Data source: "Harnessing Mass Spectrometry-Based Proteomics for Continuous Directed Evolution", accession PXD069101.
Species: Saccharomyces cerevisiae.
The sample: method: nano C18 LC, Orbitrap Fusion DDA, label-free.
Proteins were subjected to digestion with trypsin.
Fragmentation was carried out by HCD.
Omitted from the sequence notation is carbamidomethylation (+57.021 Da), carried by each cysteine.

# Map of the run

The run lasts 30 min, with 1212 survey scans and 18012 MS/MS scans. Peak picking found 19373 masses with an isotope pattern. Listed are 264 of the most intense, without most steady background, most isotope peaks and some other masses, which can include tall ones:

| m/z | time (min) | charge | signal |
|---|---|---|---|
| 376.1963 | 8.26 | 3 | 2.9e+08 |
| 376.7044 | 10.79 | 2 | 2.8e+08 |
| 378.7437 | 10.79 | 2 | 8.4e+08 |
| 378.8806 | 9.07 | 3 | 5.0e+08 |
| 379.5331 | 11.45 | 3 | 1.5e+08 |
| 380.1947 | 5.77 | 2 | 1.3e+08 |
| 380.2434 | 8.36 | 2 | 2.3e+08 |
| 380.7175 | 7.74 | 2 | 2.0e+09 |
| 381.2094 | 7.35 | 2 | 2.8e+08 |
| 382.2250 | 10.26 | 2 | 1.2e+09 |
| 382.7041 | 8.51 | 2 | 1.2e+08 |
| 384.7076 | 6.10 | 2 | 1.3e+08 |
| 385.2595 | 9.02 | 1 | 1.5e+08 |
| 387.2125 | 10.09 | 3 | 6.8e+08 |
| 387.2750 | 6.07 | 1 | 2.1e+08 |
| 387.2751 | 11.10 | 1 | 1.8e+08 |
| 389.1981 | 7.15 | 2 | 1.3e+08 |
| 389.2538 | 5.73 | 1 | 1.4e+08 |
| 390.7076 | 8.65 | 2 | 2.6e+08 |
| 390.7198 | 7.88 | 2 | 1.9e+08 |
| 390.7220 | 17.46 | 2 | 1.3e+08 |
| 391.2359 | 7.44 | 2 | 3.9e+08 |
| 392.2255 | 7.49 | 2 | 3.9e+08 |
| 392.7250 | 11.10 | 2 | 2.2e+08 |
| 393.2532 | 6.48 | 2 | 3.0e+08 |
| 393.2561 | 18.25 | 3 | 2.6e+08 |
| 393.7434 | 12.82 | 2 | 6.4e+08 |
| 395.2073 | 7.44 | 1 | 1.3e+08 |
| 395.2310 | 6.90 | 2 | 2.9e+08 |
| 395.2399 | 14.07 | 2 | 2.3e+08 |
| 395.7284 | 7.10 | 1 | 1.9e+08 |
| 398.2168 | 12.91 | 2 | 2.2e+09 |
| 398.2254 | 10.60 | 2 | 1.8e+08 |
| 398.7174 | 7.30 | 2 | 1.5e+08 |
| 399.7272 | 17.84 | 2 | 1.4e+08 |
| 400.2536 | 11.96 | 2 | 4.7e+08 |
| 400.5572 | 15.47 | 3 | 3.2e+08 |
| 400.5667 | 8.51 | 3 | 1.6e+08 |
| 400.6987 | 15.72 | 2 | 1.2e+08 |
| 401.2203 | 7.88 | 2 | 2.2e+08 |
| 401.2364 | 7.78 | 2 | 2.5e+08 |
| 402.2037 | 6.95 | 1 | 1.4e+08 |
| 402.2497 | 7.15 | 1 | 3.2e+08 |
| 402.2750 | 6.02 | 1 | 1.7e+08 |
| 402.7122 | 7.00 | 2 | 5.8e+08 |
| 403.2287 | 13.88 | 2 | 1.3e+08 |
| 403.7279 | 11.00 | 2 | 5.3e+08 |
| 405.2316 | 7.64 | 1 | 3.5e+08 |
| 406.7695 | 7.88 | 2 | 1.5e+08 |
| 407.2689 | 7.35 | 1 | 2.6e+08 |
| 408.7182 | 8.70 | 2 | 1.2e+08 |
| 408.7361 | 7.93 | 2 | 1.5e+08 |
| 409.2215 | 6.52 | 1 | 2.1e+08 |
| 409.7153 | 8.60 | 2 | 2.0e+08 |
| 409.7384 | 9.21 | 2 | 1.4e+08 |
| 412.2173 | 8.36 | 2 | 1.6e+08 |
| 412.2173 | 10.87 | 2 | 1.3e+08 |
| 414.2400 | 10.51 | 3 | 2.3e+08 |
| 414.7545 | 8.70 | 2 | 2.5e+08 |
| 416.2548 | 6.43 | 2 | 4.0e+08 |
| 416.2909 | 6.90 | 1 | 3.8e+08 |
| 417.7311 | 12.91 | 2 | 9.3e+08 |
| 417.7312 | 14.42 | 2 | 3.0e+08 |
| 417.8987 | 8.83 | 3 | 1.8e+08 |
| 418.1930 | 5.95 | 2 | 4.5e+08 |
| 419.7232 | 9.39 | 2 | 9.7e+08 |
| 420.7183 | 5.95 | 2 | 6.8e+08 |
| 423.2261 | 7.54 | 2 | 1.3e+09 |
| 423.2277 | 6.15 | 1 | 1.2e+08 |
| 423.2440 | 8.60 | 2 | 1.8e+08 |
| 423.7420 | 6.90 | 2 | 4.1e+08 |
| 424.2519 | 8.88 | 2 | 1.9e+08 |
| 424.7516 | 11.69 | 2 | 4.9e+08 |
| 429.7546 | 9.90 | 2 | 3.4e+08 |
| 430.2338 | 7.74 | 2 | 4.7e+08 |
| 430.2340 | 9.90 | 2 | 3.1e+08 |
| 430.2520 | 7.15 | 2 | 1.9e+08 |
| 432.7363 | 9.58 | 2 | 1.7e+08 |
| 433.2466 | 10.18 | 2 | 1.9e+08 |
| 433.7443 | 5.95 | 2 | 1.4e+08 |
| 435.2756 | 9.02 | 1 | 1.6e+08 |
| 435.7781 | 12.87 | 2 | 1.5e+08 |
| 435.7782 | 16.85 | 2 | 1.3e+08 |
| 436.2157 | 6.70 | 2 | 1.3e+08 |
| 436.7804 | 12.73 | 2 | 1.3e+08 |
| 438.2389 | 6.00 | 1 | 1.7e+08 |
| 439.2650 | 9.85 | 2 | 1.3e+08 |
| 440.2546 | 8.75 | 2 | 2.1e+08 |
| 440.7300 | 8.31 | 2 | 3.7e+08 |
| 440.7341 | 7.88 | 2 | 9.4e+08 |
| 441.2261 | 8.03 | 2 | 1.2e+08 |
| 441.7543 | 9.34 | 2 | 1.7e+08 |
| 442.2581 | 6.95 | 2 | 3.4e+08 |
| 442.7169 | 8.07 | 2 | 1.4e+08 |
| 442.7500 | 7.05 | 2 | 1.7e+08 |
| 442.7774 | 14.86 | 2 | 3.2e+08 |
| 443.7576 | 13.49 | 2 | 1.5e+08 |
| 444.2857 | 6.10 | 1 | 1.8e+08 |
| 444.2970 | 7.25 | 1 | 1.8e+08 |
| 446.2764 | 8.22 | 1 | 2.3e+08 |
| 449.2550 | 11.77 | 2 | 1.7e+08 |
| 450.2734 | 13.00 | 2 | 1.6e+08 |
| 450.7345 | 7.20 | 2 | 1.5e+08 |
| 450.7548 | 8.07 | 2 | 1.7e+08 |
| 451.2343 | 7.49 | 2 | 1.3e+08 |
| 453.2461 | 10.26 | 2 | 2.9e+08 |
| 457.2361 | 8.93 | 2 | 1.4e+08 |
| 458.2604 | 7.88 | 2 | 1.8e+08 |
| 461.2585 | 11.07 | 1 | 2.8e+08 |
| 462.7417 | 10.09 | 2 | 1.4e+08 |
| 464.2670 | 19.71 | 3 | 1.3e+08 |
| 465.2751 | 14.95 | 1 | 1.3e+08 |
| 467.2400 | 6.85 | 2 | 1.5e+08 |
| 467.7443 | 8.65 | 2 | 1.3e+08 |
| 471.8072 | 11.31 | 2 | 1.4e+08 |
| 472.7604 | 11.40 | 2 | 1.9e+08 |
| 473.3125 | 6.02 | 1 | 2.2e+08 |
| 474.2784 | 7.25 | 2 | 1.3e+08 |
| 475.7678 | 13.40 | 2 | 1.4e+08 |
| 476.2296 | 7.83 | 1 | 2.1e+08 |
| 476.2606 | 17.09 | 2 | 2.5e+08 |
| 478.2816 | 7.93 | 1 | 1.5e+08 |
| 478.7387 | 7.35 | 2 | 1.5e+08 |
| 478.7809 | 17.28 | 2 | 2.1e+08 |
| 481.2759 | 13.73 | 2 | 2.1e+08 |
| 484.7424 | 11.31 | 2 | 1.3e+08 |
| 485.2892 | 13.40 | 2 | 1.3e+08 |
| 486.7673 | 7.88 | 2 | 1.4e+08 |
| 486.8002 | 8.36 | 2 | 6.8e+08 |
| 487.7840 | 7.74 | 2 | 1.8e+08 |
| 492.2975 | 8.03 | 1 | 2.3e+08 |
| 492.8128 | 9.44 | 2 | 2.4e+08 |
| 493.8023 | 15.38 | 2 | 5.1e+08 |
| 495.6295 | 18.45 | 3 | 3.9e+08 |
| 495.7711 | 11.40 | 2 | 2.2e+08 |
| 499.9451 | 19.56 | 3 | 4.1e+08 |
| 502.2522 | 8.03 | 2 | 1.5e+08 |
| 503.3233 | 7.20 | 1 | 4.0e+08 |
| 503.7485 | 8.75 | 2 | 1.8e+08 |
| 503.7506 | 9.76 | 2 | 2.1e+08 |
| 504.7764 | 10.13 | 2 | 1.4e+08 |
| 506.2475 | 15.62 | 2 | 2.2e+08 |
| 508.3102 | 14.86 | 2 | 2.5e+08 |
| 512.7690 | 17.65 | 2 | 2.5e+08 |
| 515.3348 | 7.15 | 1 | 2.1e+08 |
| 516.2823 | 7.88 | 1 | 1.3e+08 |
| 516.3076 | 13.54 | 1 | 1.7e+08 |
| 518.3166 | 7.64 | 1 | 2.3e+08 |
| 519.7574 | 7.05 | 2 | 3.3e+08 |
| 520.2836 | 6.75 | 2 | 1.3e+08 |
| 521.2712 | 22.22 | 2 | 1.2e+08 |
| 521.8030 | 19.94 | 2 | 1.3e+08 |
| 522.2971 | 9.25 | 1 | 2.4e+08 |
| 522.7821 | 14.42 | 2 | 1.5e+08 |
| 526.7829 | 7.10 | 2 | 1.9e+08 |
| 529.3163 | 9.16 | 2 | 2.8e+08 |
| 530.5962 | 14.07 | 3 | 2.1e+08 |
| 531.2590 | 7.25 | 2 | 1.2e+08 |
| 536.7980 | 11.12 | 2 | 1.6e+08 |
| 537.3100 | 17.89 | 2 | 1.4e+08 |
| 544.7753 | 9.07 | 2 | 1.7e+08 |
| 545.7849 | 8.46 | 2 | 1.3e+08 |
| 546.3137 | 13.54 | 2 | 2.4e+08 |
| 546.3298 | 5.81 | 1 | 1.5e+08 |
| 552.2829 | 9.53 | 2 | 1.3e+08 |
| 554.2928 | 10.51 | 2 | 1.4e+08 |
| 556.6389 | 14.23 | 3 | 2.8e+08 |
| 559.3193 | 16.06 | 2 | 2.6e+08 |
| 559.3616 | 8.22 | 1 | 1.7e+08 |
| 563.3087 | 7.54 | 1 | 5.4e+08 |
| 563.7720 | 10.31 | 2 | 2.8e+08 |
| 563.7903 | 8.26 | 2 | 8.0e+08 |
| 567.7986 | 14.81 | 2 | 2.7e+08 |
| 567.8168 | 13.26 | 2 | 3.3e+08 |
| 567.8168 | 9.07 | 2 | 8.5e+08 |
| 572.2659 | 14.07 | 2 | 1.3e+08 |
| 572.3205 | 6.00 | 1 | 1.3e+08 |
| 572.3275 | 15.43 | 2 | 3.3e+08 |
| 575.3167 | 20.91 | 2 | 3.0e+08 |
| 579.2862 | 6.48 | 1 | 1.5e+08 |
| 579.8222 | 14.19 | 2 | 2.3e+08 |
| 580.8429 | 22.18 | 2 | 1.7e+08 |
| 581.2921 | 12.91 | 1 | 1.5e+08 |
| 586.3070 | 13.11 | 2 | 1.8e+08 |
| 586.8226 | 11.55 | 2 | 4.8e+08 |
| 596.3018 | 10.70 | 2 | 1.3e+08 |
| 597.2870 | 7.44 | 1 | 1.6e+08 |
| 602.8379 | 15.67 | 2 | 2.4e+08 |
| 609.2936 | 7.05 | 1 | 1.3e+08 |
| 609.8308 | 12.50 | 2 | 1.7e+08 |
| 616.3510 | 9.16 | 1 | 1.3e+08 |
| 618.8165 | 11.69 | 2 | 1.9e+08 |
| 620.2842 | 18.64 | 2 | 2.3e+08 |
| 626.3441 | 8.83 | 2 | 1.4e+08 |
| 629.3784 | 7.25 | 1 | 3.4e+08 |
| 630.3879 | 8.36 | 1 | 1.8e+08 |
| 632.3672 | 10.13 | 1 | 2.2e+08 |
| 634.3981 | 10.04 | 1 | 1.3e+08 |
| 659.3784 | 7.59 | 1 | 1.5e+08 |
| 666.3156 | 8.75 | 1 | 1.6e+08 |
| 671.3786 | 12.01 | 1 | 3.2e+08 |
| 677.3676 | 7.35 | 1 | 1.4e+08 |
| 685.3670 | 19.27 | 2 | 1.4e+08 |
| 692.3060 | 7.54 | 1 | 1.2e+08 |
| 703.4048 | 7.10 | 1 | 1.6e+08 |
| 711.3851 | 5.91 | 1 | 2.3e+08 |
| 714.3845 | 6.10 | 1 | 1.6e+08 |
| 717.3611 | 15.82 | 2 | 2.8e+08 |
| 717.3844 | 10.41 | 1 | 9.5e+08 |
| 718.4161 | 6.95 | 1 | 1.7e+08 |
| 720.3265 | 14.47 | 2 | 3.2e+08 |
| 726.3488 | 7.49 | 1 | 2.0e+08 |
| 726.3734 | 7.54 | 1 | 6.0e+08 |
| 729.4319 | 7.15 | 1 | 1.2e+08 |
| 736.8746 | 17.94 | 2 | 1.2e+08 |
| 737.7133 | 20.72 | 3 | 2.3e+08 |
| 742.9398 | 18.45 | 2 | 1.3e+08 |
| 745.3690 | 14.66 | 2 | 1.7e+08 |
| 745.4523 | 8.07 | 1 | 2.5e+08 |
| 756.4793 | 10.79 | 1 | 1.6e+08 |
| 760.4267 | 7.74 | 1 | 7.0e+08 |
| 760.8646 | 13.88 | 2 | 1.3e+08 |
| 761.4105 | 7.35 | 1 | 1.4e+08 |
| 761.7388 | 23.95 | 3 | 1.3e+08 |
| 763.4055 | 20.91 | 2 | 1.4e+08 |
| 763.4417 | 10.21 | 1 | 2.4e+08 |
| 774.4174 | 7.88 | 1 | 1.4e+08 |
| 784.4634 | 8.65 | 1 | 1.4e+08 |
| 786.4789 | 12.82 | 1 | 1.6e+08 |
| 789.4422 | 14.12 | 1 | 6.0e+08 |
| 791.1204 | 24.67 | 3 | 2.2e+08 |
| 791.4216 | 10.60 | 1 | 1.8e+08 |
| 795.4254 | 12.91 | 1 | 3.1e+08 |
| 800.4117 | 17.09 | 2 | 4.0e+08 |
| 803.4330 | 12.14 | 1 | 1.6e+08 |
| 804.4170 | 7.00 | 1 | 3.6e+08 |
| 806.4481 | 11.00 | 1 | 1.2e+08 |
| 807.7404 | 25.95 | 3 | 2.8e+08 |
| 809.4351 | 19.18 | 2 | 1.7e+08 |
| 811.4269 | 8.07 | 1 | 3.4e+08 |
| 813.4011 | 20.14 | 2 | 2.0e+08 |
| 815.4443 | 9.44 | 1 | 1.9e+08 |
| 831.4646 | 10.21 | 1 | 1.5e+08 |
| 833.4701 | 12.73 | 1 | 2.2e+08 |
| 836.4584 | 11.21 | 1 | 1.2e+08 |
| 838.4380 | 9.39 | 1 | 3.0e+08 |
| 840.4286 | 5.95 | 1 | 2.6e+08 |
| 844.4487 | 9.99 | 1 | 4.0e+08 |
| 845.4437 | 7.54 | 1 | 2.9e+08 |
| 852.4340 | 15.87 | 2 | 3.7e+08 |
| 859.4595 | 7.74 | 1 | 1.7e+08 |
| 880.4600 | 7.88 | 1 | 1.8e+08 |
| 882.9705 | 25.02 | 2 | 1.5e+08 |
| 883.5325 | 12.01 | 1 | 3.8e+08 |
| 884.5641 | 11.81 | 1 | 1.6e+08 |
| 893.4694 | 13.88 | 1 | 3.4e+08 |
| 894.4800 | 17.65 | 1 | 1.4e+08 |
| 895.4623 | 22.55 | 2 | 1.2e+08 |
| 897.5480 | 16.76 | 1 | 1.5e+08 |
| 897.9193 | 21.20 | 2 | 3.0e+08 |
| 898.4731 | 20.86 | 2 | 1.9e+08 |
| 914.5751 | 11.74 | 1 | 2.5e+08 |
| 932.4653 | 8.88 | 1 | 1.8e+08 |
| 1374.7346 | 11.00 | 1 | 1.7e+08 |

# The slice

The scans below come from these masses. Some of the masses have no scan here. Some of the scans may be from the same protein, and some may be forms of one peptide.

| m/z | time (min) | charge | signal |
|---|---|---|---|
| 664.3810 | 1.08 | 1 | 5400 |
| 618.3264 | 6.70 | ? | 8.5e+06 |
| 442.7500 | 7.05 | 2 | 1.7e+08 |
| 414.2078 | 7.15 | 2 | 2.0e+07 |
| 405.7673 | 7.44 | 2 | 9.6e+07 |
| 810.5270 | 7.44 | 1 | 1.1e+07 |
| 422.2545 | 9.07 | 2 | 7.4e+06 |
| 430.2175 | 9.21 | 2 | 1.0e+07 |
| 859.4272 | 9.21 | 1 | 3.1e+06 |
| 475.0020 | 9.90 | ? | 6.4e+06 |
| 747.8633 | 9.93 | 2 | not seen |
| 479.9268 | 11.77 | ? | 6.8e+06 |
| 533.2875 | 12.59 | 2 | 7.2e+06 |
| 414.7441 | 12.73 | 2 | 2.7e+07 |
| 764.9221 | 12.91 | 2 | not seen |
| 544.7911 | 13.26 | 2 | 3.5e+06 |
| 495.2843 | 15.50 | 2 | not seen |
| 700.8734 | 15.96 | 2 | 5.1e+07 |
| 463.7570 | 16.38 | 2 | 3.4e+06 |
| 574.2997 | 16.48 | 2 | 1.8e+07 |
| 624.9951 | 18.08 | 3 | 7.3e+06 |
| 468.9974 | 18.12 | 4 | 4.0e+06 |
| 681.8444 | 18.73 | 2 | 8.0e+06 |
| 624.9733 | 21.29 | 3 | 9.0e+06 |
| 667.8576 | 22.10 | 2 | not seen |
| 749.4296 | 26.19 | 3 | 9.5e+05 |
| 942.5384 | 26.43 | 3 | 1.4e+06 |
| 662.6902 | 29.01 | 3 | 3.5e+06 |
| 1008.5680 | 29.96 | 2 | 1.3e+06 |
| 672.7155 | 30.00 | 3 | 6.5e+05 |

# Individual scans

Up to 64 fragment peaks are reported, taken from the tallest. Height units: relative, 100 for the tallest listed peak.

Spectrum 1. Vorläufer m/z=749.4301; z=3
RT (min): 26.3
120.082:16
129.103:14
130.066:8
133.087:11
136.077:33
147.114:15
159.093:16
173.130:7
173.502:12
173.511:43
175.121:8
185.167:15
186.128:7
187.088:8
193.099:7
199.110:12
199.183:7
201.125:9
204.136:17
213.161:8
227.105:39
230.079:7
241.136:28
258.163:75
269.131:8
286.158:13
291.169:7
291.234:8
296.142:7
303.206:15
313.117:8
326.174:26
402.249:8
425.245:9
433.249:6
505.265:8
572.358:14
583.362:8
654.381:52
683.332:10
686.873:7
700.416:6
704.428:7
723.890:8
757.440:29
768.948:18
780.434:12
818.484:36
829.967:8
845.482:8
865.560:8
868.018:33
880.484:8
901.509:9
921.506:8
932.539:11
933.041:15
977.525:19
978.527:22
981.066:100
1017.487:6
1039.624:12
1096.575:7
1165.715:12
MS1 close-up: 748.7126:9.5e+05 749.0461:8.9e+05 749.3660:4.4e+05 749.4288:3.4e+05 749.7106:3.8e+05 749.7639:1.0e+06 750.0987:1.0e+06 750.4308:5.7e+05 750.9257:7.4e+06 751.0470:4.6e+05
Fragment matches:
147.114 → y1+ +K
204.136 → y2+ +G
303.206 → y3+ +V
865.560 → y9+
1165.715 → y12+ +GSR
583.362 → y12++
704.428 → y14++ +EI
768.948 → y15++ +E
818.484 → y16++ +V
868.018 → y17++ +V
932.539 → y18++ +E
981.066 → y19++ +P
654.381 → y19+++
286.158 → b2+ +WV
129.103 → y1-H2O+
258.163 → a2+
326.174 → VPE internal
425.245 → VPEV internal
683.332 → PEVVEE internal
159.093 → Imm-W
933.041 → y18++ M+1
Candidate: WVPEVVEEIGSRPPGVLVVGK
Match confidence: 99%
Not ruled out: none
Source protein: Uroporphyrinogen-III C-methyltransferase (MET1, P36150)

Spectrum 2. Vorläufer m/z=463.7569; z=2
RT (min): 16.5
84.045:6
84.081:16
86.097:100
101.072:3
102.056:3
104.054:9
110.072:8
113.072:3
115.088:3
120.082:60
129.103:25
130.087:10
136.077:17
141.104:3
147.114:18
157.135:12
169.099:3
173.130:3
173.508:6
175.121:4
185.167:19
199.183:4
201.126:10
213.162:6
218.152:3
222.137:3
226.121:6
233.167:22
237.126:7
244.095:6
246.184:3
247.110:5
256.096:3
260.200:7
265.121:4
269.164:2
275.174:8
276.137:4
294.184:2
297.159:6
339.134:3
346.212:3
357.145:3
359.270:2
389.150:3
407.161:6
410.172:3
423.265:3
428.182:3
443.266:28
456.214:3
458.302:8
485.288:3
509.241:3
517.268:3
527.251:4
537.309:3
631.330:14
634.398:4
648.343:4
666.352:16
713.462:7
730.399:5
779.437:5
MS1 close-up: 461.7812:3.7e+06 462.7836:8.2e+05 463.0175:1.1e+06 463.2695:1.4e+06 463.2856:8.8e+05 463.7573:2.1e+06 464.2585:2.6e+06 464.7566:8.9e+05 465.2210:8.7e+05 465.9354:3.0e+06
Fragment matches:
147.114 → y1+ +K
260.200 → y2+ +L
423.265 → y3+ +Y
537.309 → y4+ +N
666.352 → y5+ +E
779.437 → y6+ +I
129.103 → y1-H2O+
130.087 → y1-NH3+
648.343 → y5-H2O+
233.167 → a2+
244.095 → EN internal
389.150 → ENY-H2O internal
407.161 → ENY internal
84.045 → Imm-E-H2O
84.081 → Imm-K-NH3
86.097 → Imm-L/I
102.056 → Imm-E
120.082 → Imm-F
136.077 → Imm-Y
Candidate: FIENYLK
Match confidence: 99%
Not ruled out: none
Source protein: ATP synthase subunit K, mitochondrial (ATP19, P81451)

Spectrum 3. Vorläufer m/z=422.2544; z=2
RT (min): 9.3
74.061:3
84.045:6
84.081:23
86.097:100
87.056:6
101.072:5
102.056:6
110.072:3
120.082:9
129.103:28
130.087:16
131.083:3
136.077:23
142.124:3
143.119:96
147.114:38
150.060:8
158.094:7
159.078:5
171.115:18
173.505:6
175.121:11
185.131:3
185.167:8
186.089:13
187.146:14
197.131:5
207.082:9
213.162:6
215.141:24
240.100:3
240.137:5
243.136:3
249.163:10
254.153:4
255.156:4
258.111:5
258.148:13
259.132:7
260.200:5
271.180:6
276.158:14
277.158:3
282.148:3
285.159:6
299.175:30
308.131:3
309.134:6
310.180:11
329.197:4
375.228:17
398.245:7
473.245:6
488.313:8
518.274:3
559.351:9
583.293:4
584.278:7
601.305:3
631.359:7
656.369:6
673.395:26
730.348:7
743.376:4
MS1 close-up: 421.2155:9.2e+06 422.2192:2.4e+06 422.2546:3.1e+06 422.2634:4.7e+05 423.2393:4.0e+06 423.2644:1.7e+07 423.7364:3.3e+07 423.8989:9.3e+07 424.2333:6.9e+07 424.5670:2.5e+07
Fragment matches:
147.114 → y1+ +K
276.158 → y2+ +E
375.228 → y3+ +V
488.313 → y4+ +L
559.351 → y5+ +A
673.395 → y6+ +N
171.115 → b2+ +AV
285.159 → b3+ +N
129.103 → y1-H2O+
130.087 → y1-NH3+
258.148 → y2-H2O+
259.132 → y2-NH3+
656.369 → y6-NH3+
143.119 → a2+
158.094 → NA-CO internal
185.131 → AL internal
185.167 → LV-CO internal
186.089 → NA internal
213.162 → LV internal
299.175 → NAL internal
398.245 → VNAL internal
84.045 → Imm-E-H2O
84.081 → Imm-K-NH3
86.097 → Imm-L/I
87.056 → Imm-N
102.056 → Imm-E
Candidate: AVNALVEK
Match confidence: 99%
Not ruled out: none
Source protein: Uroporphyrinogen-III C-methyltransferase (MET1, P36150)

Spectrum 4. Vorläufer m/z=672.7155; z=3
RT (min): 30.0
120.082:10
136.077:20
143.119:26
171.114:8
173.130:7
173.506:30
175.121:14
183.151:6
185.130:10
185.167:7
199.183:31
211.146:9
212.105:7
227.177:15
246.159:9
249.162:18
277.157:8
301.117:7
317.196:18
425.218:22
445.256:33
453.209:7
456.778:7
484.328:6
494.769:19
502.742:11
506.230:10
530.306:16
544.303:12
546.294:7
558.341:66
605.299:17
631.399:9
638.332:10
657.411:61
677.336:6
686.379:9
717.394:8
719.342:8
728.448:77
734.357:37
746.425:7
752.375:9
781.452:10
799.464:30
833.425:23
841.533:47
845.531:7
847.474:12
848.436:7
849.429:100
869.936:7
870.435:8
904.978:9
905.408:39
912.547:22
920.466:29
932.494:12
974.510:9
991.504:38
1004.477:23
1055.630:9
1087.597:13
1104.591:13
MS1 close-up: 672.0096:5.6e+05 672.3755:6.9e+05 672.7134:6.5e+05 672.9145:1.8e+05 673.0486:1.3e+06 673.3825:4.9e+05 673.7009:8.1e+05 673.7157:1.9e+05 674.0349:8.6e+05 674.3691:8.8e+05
Fragment matches:
175.121 → y1+ +R
638.332 → y5+
752.375 → y6+ +N
849.429 → y7+ +P
425.218 → y7++
920.466 → y8+ +A
991.504 → y9+ +A
1104.591 → y10+ +L
227.177 → b2+ +II
799.464 → b8+
912.547 → b9+ +I
781.452 → b8-H2O+
199.183 → a2+
120.082 → Imm-F
Candidate: IIGSSVLEILAAPNFQTSR
Match confidence: 98%
Not ruled out: none
Source protein: Altered inheritance of mitochondria protein 24, mitochondrial (AIM24, P47127)

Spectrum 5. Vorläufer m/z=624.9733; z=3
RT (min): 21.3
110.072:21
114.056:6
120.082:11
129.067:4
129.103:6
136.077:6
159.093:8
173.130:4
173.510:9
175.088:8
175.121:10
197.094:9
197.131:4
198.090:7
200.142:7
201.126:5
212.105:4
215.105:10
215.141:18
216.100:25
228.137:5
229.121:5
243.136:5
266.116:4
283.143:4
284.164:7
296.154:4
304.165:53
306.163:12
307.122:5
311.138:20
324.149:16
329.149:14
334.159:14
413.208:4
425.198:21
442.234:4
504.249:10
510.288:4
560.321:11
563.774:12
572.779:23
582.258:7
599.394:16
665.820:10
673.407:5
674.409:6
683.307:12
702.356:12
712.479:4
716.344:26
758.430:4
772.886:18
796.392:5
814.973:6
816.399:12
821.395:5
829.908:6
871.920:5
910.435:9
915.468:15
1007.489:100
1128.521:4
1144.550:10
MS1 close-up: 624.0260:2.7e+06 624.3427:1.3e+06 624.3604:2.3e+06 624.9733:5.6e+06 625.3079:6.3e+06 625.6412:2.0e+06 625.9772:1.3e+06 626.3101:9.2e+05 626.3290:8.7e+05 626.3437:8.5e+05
Fragment matches:
175.121 → y1+ +R
304.165 → y2+ +E
582.258 → y4+ +YD
683.307 → y5+ +T
796.392 → y6+ +L
910.435 → y7+ +N
1007.489 → y8+ +P
504.249 → y8++
1144.550 → y9+ +H
572.779 → y9++
665.820 → y10++ +W
716.344 → y11++ +T
772.886 → y12++ +I
829.908 → y13++ +N
114.056 → b1+ +[Acetyl]-A
215.105 → b2+ +T
329.149 → b3+ +N
442.234 → b4+ +I
563.774 → y9-H2O++
821.395 → y13-NH3++
871.920 → y14-NH3++
197.094 → b2-H2O+
311.138 → b3-H2O+
425.198 → b7-NH3++
197.131 → IT-H2O internal
198.090 → TN-H2O internal
200.142 → NI-CO internal
212.105 → PN internal
215.141 → IT internal
216.100 → TN internal
228.137 → NI internal
296.154 → WH-CO internal
324.149 → WH internal
110.072 → Imm-H
136.077 → Imm-Y
159.093 → Imm-W
Candidate: [Acetyl]-ATNITWHPNLTYDER
Match confidence: 99%
Not ruled out: none
Source protein: Adenylyl-sulfate kinase (MET14, Q02196)

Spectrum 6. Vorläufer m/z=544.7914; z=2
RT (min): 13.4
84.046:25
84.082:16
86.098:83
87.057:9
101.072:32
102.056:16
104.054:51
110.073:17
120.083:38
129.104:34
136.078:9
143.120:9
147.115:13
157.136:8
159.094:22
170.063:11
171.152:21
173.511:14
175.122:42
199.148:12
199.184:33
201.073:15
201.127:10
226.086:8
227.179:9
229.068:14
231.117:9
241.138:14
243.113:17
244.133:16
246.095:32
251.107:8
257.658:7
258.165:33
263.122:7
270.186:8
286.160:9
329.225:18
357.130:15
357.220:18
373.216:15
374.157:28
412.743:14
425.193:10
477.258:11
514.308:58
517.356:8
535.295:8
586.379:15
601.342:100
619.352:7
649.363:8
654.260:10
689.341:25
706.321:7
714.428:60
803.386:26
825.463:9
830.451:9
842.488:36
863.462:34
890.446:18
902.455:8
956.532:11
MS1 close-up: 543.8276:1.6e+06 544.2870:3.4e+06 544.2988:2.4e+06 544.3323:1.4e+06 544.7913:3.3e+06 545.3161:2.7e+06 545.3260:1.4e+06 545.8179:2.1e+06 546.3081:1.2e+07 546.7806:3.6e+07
Fragment matches:
147.115 → y1+ +K
373.216 → y3+ +PE
706.321 → y6+ +MSD
890.446 → y8+ +AL
199.148 → b2+ +VV
270.186 → b3+ +A
129.104 → y1-H2O+
171.152 → a2+
84.046 → Imm-E-H2O
84.082 → Imm-K-NH3
86.098 → Imm-L/I
102.056 → Imm-E
104.054 → Imm-M
Candidate: VVALMSDPEK
Match confidence: 90%
Not ruled out: none
Source protein: Mannosyl-oligosaccharide glucosidase (CWH41, P53008)

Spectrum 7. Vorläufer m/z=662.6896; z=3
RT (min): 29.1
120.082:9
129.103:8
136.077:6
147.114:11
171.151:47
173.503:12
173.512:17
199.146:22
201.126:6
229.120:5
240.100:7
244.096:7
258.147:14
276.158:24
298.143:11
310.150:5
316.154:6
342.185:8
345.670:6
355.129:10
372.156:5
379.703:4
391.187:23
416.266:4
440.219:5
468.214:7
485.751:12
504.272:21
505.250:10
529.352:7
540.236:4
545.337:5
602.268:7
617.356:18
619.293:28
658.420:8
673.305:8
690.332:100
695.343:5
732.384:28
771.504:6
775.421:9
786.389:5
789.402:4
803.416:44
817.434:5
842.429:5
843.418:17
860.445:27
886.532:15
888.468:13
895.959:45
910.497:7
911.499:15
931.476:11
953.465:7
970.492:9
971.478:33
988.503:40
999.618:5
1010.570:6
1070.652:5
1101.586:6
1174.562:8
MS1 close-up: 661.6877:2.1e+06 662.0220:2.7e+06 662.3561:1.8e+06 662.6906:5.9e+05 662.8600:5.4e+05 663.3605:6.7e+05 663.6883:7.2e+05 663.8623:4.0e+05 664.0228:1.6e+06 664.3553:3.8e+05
Fragment matches: nothing assigned
Candidate: unidentified

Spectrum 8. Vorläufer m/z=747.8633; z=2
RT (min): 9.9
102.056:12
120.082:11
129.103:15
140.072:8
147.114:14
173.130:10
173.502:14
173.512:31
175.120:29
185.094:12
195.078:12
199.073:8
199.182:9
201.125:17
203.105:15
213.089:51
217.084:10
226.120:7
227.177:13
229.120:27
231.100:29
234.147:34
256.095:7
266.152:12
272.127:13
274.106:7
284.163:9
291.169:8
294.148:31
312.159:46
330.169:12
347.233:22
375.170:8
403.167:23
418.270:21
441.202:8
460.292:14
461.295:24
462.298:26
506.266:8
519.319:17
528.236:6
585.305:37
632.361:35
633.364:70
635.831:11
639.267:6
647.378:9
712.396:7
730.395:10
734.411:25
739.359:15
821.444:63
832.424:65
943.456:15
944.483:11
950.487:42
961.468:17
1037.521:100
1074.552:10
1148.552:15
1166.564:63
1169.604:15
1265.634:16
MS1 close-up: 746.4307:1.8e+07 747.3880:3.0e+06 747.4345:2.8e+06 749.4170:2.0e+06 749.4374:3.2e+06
Fragment matches:
147.114 → y1+ +K
291.169 → y3+ +SG
832.424 → y8+
961.468 → y9+ +E
1074.552 → y10+ +L
274.106 → b3+ +EGS
129.103 → y1-H2O+
943.456 → y9-H2O+
256.095 → b3-H2O+
403.167 → b4-H2O+
102.056 → a1+
120.082 → Imm-F
Candidate: EGSFLEPSKNDSGK
Match confidence: 90%
Not ruled out: none
Source protein: Nicotinate-nucleotide pyrophosphorylase [carboxylating] (BNA6, P43619)

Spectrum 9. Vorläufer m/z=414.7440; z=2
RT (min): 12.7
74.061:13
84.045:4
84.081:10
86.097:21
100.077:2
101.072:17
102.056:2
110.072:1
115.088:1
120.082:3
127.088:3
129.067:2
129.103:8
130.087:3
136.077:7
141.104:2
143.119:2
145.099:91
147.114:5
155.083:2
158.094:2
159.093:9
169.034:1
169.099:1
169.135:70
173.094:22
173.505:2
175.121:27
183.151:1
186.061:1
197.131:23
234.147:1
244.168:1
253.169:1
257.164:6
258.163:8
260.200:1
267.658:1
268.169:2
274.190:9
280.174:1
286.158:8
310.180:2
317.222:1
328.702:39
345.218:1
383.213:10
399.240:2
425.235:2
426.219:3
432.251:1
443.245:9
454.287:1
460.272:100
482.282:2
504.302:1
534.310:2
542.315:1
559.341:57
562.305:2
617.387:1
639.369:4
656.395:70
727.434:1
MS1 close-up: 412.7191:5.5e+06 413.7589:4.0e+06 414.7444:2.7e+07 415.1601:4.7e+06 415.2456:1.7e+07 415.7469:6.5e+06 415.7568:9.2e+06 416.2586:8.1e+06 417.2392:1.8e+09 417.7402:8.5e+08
Fragment matches:
175.121 → y1+ +R
274.190 → y2+ +V
460.272 → y3+ +W
559.341 → y4+ +V
280.174 → y4++
656.395 → y5+ +P
328.702 → y5++
727.434 → y6+ +A
173.094 → b2+ +TA
158.094 → y1-NH3+
257.164 → y2-NH3+
443.245 → y3-NH3+
542.315 → y4-NH3+
639.369 → y5-NH3+
155.083 → b2-H2O+
74.061 → a1+
145.099 → a2+
141.104 → AP-CO internal
169.099 → AP internal
169.135 → PV-CO internal
197.131 → PV internal
258.163 → VW-CO internal
268.169 → APV internal
286.158 → VW internal
383.213 → PVW internal
482.282 → PVWV internal
159.093 → Imm-W
Candidate: TAPVWVR
Match confidence: 99%
Not ruled out: none
Source protein: Saccharopine dehydrogenase [NAD(+), L-lysine-forming] (LYS1, P38998)

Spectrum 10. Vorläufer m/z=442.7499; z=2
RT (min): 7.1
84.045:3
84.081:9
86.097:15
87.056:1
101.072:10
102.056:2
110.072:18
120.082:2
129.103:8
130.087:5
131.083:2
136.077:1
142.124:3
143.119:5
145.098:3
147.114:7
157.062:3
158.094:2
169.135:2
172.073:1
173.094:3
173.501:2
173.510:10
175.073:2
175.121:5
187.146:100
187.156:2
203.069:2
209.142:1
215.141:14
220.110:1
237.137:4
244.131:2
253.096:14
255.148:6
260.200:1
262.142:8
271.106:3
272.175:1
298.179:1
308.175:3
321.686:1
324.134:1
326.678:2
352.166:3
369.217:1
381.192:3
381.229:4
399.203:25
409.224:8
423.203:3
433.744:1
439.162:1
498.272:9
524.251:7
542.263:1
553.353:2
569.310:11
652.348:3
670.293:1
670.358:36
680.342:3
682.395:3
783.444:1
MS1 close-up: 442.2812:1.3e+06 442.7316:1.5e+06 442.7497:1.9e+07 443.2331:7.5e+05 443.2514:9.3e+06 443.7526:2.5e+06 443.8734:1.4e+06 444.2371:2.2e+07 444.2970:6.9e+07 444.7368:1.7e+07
Fragment matches:
147.114 → y1+ +K
262.142 → y2+ +D
399.203 → y3+ +H
498.272 → y4+ +V
569.310 → y5+ +A
670.358 → y6+ +T
783.444 → y7+ +L
215.141 → b2+ +TL
129.103 → y1-H2O+
130.087 → y1-NH3+
244.131 → y2-H2O+
381.192 → y3-H2O+
652.348 → y6-H2O+
326.678 → y6-H2O++
298.179 → b3-H2O+
369.217 → b4-H2O+
187.146 → a2+
433.744 → p-H2O++
145.098 → TA-CO internal
173.094 → TA internal
209.142 → VH-CO internal
237.137 → VH internal
253.096 → HD internal
308.175 → AVH internal
352.166 → VHD internal
409.224 → TAVH internal
423.203 → AVHD internal
84.081 → Imm-K-NH3
86.097 → Imm-L/I
110.072 → Imm-H
Candidate: TLTAVHDK
Match confidence: 99%
Not ruled out: none
Source protein: Small ribosomal subunit protein eS7A (RPS7A, P26786) (or a close relative)

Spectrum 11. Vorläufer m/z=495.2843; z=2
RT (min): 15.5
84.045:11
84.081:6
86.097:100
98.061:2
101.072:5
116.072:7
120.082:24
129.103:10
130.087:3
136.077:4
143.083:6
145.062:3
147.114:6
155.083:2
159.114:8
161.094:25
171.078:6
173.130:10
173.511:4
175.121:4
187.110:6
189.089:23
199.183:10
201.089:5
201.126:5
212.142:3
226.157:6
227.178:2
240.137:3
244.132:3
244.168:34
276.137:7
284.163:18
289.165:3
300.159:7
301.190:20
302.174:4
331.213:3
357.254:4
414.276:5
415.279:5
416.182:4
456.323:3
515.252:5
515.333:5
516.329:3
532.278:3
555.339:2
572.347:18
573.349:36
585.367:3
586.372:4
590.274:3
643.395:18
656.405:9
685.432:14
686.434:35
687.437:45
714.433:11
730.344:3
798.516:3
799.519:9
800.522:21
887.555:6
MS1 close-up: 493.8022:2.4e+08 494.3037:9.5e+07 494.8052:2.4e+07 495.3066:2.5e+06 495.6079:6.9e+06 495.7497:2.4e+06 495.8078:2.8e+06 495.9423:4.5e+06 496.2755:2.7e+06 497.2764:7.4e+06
Fragment matches:
175.121 → y1+ +R
331.213 → y3+ +GV
515.333 → y5+ +AL
586.372 → y6+ +A
643.395 → y7+ +G
714.433 → y8+ +A
276.137 → b3+ +AGF
101.072 → a2+
86.097 → Imm-L/I
120.082 → Imm-F
Candidate: AGFAGAALGVR
Match confidence: 85%
Not ruled out: none
Source protein: Saccharopine dehydrogenase [NAD(+), L-lysine-forming] (LYS1, P38998)

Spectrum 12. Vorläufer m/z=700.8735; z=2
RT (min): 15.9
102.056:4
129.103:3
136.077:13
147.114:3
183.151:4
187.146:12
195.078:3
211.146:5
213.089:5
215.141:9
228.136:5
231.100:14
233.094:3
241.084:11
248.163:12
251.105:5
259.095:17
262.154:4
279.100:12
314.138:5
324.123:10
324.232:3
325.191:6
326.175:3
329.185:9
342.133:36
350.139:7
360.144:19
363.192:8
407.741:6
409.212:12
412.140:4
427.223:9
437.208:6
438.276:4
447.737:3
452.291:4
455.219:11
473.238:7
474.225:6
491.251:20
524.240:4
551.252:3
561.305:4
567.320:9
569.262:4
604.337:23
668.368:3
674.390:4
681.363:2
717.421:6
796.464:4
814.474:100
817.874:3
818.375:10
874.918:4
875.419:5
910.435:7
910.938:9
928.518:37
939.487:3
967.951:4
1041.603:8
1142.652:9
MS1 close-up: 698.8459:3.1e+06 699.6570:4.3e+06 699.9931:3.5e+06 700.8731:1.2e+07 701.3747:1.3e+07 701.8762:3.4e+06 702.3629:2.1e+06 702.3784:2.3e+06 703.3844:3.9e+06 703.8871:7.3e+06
Fragment matches:
147.114 → y1+ +K
248.163 → y2+ +T
363.192 → y3+ +D
491.251 → y4+ +Q
604.337 → y5+ +I
717.421 → y6+ +I
814.474 → y7+ +P
407.741 → y7++
928.518 → y8+ +N
1041.603 → y9+ +L
1142.652 → y10+ +T
259.095 → b2+ +EE
360.144 → b3+ +T
129.103 → y1-H2O+
473.238 → y4-H2O+
474.225 → y4-NH3+
796.464 → y7-H2O+
241.084 → b2-H2O+
342.133 → b3-H2O+
455.219 → b4-H2O+
569.262 → b5-H2O+
102.056 → a1+
231.100 → a2+
183.151 → PI-CO internal
187.146 → TL-CO internal
211.146 → PI internal
215.141 → TL internal
228.136 → LN internal
324.232 → PII internal
325.191 → LNP internal
329.185 → TLN internal
438.276 → LNPI internal
452.291 → PIIQ internal
567.320 → PIIQD internal
668.368 → PIIQDT internal
Candidate: EETLNPIIQDTK
Match confidence: 99%
Not ruled out: none
Source protein: Inorganic pyrophosphatase (IPP1, P00817)

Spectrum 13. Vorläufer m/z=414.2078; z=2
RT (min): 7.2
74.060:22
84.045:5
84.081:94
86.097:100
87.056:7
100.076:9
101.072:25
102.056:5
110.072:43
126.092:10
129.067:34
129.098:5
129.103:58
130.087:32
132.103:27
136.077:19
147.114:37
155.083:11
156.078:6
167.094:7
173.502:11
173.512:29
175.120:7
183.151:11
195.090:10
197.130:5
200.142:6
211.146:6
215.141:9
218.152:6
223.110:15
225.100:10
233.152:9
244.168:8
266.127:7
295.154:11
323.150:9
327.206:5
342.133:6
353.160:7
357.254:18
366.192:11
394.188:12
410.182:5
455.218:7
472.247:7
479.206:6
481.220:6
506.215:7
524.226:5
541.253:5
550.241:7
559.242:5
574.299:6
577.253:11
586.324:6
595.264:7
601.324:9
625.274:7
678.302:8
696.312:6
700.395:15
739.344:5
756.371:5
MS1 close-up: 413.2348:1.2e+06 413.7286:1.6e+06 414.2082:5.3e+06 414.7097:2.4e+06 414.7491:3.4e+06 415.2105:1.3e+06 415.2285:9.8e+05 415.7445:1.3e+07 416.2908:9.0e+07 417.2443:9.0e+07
Fragment matches:
132.103 → y1+ +L
233.152 → y2+ +T
756.371 → y8+
129.067 → b2+ +AG
394.188 → b5+ +AGH
481.220 → b6+ +S
595.264 → b7+ +N
696.312 → b8+ +T
215.141 → y2-H2O+
739.344 → y8-NH3+
577.253 → b7-H2O+
678.302 → b8-H2O+
101.072 → a2+
366.192 → a5+
266.127 → AGH internal
323.150 → GAGH internal
353.160 → AGHS internal
74.060 → Imm-T
86.097 → Imm-L/I
87.056 → Imm-N
110.072 → Imm-H
Candidate: AGAGHSNTL
Match confidence: 99%
Not ruled out: none
Source protein: Pyruvate kinase 1 (CDC19, P00549)

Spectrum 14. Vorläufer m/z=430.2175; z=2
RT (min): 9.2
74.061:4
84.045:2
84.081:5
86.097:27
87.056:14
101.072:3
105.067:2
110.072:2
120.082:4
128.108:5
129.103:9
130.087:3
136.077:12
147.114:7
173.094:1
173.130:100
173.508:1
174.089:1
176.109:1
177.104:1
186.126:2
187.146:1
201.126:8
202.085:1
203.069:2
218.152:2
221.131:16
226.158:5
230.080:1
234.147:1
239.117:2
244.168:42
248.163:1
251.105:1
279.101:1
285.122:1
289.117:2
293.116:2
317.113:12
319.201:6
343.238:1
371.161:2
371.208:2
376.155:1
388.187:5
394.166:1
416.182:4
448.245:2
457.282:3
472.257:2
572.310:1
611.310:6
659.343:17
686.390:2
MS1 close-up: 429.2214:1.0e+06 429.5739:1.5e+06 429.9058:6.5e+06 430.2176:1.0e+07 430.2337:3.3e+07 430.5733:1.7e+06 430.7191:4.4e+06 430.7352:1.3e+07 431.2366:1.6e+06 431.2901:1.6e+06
Fragment matches:
147.114 → y1+ +K
218.152 → y2+ +A
319.201 → y3+ +T
448.245 → y4+ +E
611.310 → y5+ +Y
129.103 → y1-H2O+
130.087 → y1-NH3+
201.126 → y2-NH3+
74.061 → a1+
221.131 → a2+
84.045 → Imm-E-H2O
84.081 → Imm-K-NH3
120.082 → Imm-F
136.077 → Imm-Y
Candidate: TFYETAK
Match confidence: 98%
Not ruled out: none
Source protein: Flavoprotein-like protein YCP4 (YCP4, P25349)

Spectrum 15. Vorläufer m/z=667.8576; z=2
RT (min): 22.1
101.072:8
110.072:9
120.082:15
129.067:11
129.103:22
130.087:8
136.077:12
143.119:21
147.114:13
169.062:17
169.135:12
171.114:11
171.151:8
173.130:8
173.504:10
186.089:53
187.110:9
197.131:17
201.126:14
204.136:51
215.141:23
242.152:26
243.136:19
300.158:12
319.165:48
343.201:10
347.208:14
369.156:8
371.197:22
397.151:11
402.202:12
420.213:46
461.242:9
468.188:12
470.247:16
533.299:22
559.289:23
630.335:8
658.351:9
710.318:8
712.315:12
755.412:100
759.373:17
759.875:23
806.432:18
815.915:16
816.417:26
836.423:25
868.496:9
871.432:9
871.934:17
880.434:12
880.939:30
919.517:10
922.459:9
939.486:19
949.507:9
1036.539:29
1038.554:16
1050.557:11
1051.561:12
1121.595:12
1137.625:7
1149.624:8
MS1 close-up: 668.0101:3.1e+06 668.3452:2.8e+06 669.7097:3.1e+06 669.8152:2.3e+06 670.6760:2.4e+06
Fragment matches:
147.114 → y1+ +K
836.423 → y7+
949.507 → y8+ +I
1036.539 → y9+ +S
1149.624 → y10+ +I
186.089 → b2+ +GQ
129.103 → y1-H2O+
130.087 → y1-NH3+
201.126 → y2-NH3+
630.335 → y11-H2O++
169.062 → b2-NH3+
101.072 → Imm-Q
120.082 → Imm-F
Candidate: GQISIFNIEDAK
Match confidence: 90%
Not ruled out: none
Source protein: Periodic tryptophan protein 2 (PWP2, P25635)

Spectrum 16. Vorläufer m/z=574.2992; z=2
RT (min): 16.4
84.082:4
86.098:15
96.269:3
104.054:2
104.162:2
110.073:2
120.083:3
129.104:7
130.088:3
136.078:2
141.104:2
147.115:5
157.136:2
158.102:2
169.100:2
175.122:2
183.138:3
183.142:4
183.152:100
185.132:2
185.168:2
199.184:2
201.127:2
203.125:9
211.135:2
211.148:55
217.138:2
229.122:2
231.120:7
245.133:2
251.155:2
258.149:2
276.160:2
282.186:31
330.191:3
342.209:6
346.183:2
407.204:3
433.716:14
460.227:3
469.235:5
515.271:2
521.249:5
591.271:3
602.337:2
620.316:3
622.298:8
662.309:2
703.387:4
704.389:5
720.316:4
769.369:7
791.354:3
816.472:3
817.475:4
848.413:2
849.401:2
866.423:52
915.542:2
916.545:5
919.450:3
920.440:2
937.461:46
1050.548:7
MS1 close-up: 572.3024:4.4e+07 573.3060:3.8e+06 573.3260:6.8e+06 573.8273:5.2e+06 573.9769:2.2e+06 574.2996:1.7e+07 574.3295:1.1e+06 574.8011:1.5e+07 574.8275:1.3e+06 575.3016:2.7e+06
Fragment matches:
147.115 → y1+ +K
276.160 → y2+ +E
407.204 → y3+ +M
521.249 → y4+ +N
622.298 → y5+ +T
769.369 → y6+ +F
866.423 → y7+ +P
433.716 → y7++
937.461 → y8+ +A
469.235 → y8++
1050.548 → y9+ +I
211.148 → b2+ +PI
282.186 → b3+ +A
129.104 → y1-H2O+
130.088 → y1-NH3+
258.149 → y2-H2O+
848.413 → y7-H2O+
849.401 → y7-NH3+
919.450 → y8-H2O+
920.440 → y8-NH3+
460.227 → y8-H2O++
183.152 → a2+
141.104 → AP-CO internal
157.136 → IA-CO internal
169.100 → AP internal
185.132 → IA internal
217.138 → PF-CO internal
245.133 → PF internal
346.183 → PFT internal
591.271 → PFTNM internal
720.316 → PFTNME internal
84.082 → Imm-K-NH3
86.098 → Imm-L/I
104.054 → Imm-M
120.083 → Imm-F
Candidate: PIAPFTNMEK
Match confidence: 99%
Not ruled out: none
Source protein: Saccharopine dehydrogenase [NAD(+), L-lysine-forming] (LYS1, P38998)

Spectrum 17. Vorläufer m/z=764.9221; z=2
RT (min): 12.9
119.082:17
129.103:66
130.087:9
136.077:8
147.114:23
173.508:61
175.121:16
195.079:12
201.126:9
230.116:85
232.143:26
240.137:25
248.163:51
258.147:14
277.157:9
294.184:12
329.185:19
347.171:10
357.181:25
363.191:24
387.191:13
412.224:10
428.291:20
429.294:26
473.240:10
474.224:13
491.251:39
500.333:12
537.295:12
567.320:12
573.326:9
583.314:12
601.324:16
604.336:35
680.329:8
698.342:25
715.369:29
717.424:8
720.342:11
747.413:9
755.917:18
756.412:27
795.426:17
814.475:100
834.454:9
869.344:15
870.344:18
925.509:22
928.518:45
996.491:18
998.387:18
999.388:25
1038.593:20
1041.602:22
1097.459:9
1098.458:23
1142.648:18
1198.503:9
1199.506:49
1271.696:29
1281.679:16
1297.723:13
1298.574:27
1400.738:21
Relative to scan 12, the neutral mass is about 128.10 Da heavier. The peaks in common include scan 12's y3+, y4+, y5+, y6+, y7+, y8+, y9+ and y10+. Shifted by that mass: scan 12's b2+ to 387.191 (b3+ here).
Fragment matches:
147.114 → y1+ +K
248.163 → y2+ +T
363.191 → y3+ +D
491.251 → y4+ +Q
604.336 → y5+ +I
717.424 → y6+ +I
814.475 → y7+ +P
928.518 → y8+ +N
1041.602 → y9+ +L
1142.648 → y10+ +T
1271.696 → y11+ +E
1400.738 → y12+ +E
258.147 → b2+ +KE
387.191 → b3+ +E
601.324 → b5+ +TL
715.369 → b6+ +N
925.509 → b8+ +PI
1038.593 → b9+ +I
1281.679 → b11+ +QD
129.103 → y1-H2O+
130.087 → y1-NH3+
473.240 → y4-H2O+
474.224 → y4-NH3+
240.137 → b2-H2O+
583.314 → b5-H2O+
698.342 → b6-NH3+
573.326 → a5+
755.917 → p-H2O++
756.412 → p-NH3++
329.185 → TLN internal
357.181 → IQD internal
567.320 → PIIQD internal
Candidate: KEETLNPIIQDTK
Match confidence: 99%
Not ruled out: none
Source protein: Inorganic pyrophosphatase (IPP1, P00817)

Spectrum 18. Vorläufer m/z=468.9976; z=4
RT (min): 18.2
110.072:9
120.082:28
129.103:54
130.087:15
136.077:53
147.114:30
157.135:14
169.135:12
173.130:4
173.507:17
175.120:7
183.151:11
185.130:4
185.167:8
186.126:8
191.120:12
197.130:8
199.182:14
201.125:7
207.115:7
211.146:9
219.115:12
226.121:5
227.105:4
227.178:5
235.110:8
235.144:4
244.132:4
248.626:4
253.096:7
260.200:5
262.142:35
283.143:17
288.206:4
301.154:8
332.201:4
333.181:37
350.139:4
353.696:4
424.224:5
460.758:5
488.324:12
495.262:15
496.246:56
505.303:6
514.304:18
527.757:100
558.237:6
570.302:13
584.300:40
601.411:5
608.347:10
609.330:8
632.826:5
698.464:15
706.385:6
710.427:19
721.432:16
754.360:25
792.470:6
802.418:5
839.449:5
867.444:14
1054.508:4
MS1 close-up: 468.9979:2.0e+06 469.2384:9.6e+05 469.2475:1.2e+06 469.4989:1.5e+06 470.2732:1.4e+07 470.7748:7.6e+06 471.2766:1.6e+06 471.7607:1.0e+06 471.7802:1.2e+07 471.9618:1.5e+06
Fragment matches:
147.114 → y1+ +K
262.142 → y2+ +D
333.181 → y3+ +A
496.246 → y4+ +Y
248.626 → y4++
609.330 → y5+ +L
706.385 → y6+ +P
353.696 → y6++
301.154 → b3+ +DGK
802.418 → b8+
1054.508 → b10+ +HD
527.757 → b10++
632.826 → b12++ +IP
129.103 → y1-H2O+
130.087 → y1-NH3+
244.132 → y2-H2O+
283.143 → b3-H2O+
169.135 → PV-CO internal
183.151 → IP-CO internal
186.126 → GK internal
191.120 → AF-CO internal
197.130 → PV internal
207.115 → YA-CO internal
211.146 → IP internal
219.115 → AF internal
235.110 → YA internal
253.096 → HD internal
350.139 → YAD internal
110.072 → Imm-H
120.082 → Imm-F
136.077 → Imm-Y
Candidate: DGKPVSAFHDIPLYADK
Match confidence: 99%
Not ruled out: none
Source protein: Inorganic pyrophosphatase (IPP1, P00817)

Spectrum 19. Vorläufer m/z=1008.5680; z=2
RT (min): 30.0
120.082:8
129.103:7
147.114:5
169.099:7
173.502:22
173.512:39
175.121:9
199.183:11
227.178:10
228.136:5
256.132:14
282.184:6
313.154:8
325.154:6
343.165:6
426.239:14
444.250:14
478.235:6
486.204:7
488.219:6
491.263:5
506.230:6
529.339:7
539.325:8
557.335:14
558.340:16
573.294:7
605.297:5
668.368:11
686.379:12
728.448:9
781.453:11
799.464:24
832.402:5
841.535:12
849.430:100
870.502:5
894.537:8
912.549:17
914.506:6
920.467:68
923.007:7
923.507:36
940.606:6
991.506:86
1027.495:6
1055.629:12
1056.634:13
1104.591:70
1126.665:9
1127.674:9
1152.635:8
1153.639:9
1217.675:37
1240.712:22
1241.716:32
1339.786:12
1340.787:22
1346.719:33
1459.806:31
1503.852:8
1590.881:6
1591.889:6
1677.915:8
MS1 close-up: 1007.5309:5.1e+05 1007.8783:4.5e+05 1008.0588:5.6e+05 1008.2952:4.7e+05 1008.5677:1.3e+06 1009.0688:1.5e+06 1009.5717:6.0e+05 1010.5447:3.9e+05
The same neutral mass as scan 4, at another charge and at about the same time. The peaks in common include that scan's b2+, b8+, b9+, y1+, y7+, y8+, y9+ and y10+.
Fragment matches:
175.121 → y1+ +R
491.263 → y4+ +QTS
849.430 → y7+ +PNF
920.467 → y8+ +A
991.506 → y9+ +A
1104.591 → y10+ +L
1217.675 → y11+ +I
1346.719 → y12+ +E
1459.806 → y13+ +L
227.178 → b2+ +II
557.335 → b6+
799.464 → b8+ +LE
912.549 → b9+ +I
832.402 → y7-NH3+
539.325 → b6-H2O+
781.453 → b8-H2O+
894.537 → b9-H2O+
199.183 → a2+
529.339 → a6+
169.099 → AP internal
120.082 → Imm-F
Candidate: IIGSSVLEILAAPNFQTSR
Match confidence: 99%
Not ruled out: none
Source protein: Altered inheritance of mitochondria protein 24, mitochondrial (AIM24, P47127)

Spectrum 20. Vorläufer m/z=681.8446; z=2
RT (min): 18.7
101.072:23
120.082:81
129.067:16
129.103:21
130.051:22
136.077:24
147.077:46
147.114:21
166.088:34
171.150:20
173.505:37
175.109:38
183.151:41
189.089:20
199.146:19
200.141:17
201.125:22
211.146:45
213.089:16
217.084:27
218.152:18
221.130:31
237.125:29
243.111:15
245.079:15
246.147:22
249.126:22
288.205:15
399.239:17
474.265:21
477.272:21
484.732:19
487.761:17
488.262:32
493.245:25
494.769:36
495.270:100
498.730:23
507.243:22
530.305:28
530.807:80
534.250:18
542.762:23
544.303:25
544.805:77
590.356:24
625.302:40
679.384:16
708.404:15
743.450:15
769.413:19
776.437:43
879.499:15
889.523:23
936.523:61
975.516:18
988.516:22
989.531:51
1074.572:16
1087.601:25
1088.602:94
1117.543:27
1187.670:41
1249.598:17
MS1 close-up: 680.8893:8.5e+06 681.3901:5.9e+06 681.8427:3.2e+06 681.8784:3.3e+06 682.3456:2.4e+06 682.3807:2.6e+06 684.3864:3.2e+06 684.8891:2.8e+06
Fragment matches:
166.088 → y1+ +F
237.125 → y2+ +A
1249.598 → y11+
625.302 → y11++
211.146 → b2+ +IP
183.151 → a2+
101.072 → Imm-Q
120.082 → Imm-F
Candidate: IPDGKPENQFAF
Match confidence: 50%
Not ruled out: none
Source protein: Inorganic pyrophosphatase (IPP1, P00817), if the peptide is right

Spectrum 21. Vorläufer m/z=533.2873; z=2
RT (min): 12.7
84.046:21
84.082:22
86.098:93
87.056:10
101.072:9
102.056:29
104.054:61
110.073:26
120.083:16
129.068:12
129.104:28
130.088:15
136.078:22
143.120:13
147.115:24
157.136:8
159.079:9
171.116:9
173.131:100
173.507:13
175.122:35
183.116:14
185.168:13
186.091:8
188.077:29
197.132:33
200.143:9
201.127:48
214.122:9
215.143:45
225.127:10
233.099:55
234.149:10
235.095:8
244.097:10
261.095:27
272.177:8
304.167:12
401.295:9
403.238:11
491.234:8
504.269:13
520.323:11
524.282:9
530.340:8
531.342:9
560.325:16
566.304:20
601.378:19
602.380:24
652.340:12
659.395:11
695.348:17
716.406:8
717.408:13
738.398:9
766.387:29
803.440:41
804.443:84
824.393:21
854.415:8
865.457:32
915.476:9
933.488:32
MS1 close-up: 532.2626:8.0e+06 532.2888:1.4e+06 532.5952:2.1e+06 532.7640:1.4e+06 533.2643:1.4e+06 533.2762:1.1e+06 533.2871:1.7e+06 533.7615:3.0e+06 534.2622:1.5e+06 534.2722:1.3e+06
Fragment matches:
147.115 → y1+ +K
652.340 → y5+
766.387 → y6+ +N
865.457 → y7+ +V
201.127 → b2+ +SL
129.104 → y1-H2O+
130.088 → y1-NH3+
183.116 → b2-H2O+
173.131 → a2+
524.282 → p-H2O++
491.234 → VNYN internal
84.046 → Imm-E-H2O
84.082 → Imm-K-NH3
86.098 → Imm-L/I
87.056 → Imm-N
102.056 → Imm-E
136.078 → Imm-Y
Candidate: SLVNYNVEK
Match confidence: 98%
Not ruled out: none
Source protein: 2-isopropylmalate synthase (LEU4, P06208)

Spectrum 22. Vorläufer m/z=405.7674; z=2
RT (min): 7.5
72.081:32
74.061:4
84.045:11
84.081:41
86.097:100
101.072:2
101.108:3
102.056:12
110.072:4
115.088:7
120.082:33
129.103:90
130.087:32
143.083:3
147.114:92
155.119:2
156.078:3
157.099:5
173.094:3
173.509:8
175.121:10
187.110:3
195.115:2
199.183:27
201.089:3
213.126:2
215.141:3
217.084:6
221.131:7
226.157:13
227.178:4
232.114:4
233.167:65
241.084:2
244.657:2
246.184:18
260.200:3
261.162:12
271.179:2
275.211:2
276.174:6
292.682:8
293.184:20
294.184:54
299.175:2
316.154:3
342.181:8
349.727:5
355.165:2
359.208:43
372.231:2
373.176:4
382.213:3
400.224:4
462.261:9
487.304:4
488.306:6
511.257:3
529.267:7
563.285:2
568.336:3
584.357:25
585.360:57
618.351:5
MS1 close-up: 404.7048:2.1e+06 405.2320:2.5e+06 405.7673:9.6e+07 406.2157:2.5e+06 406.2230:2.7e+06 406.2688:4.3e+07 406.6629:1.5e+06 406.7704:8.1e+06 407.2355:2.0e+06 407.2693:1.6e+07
Fragment matches:
175.121 → y1+ +R
359.208 → y3+ +PS
487.304 → y4+ +K
584.357 → y5+ +P
292.682 → y5++
227.178 → b2+ +IL
342.181 → y3-NH3+
199.183 → a2+
84.081 → Imm-K-NH3
86.097 → Imm-L/I
101.108 → Imm-K
Candidate: ILPKPSR
Match confidence: 90%
Not ruled out: none
Source protein: Small ribosomal subunit protein eS7A (RPS7A, P26786) (or a close relative)

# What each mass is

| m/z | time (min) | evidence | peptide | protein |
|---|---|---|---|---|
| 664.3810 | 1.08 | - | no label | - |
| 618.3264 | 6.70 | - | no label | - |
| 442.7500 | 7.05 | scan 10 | TLTAVHDK | RPS7A (or a close relative) |
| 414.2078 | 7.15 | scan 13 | AGAGHSNTL | CDC19 |
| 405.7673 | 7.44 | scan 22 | ILPKPSR | RPS7A (or a close relative) |
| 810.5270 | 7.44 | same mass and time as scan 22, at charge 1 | ILPKPSR | RPS7A (or a close relative) |
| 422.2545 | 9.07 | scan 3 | AVNALVEK | MET1 |
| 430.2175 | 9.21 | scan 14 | TFYETAK | YCP4 |
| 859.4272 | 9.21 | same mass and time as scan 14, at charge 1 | TFYETAK | YCP4 |
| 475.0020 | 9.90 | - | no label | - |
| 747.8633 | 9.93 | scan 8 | EGSFLEPSKNDSGK | BNA6 |
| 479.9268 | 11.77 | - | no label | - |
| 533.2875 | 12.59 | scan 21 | SLVNYNVEK | LEU4 |
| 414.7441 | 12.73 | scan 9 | TAPVWVR | LYS1 |
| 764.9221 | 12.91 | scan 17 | KEETLNPIIQDTK | IPP1 |
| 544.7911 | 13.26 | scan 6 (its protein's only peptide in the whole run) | VVALMSDPEK | CWH41 (rests on one peptide) |
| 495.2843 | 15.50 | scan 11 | AGFAGAALGVR | LYS1 |
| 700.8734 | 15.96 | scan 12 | EETLNPIIQDTK | IPP1 |
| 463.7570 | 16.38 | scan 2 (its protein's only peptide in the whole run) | FIENYLK | ATP19 (rests on one peptide) |
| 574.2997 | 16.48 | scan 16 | PIAPFTNMEK | LYS1 |
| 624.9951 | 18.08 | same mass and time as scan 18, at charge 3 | DGKPVSAFHDIPLYADK | IPP1 |
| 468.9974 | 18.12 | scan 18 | DGKPVSAFHDIPLYADK | IPP1 |
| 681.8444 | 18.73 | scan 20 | IPDGKPENQFAF (only a guess) | IPP1, if the peptide is right |
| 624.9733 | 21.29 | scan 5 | [Acetyl]-ATNITWHPNLTYDER | MET14 |
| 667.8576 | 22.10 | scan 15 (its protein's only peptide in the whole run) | GQISIFNIEDAK | PWP2 (rests on one peptide) |
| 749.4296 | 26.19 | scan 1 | WVPEVVEEIGSRPPGVLVVGK | MET1 |
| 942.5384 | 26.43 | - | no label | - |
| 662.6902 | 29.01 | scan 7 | no label | - |
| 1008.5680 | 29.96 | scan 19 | IIGSSVLEILAAPNFQTSR | AIM24 |
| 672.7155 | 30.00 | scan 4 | IIGSSVLEILAAPNFQTSR | AIM24 |

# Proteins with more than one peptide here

- Scans 1 and 3: 2 peptides of Uroporphyrinogen-III C-methyltransferase (MET1, P36150). These scans cover residues 534-562 of its 593 residues.
- Scans 9, 11 and 16: 3 peptides of Saccharopine dehydrogenase [NAD(+), L-lysine-forming] (LYS1, P38998). These scans cover residues 139-149, 255-264 and 349-355 of its 373 residues.
- Scans 10 and 22: 2 peptides of Small ribosomal subunit protein eS7A (RPS7A, P26786). These scans cover residues 98-104 and 117-124 of its 190 residues. Each could also come from a close relative.
- Scans 12, 17 and 18: 3 peptides of Inorganic pyrophosphatase (IPP1, P00817). These scans cover residues 23-39 and 62-74 of its 287 residues. Scan 20 may belong here too.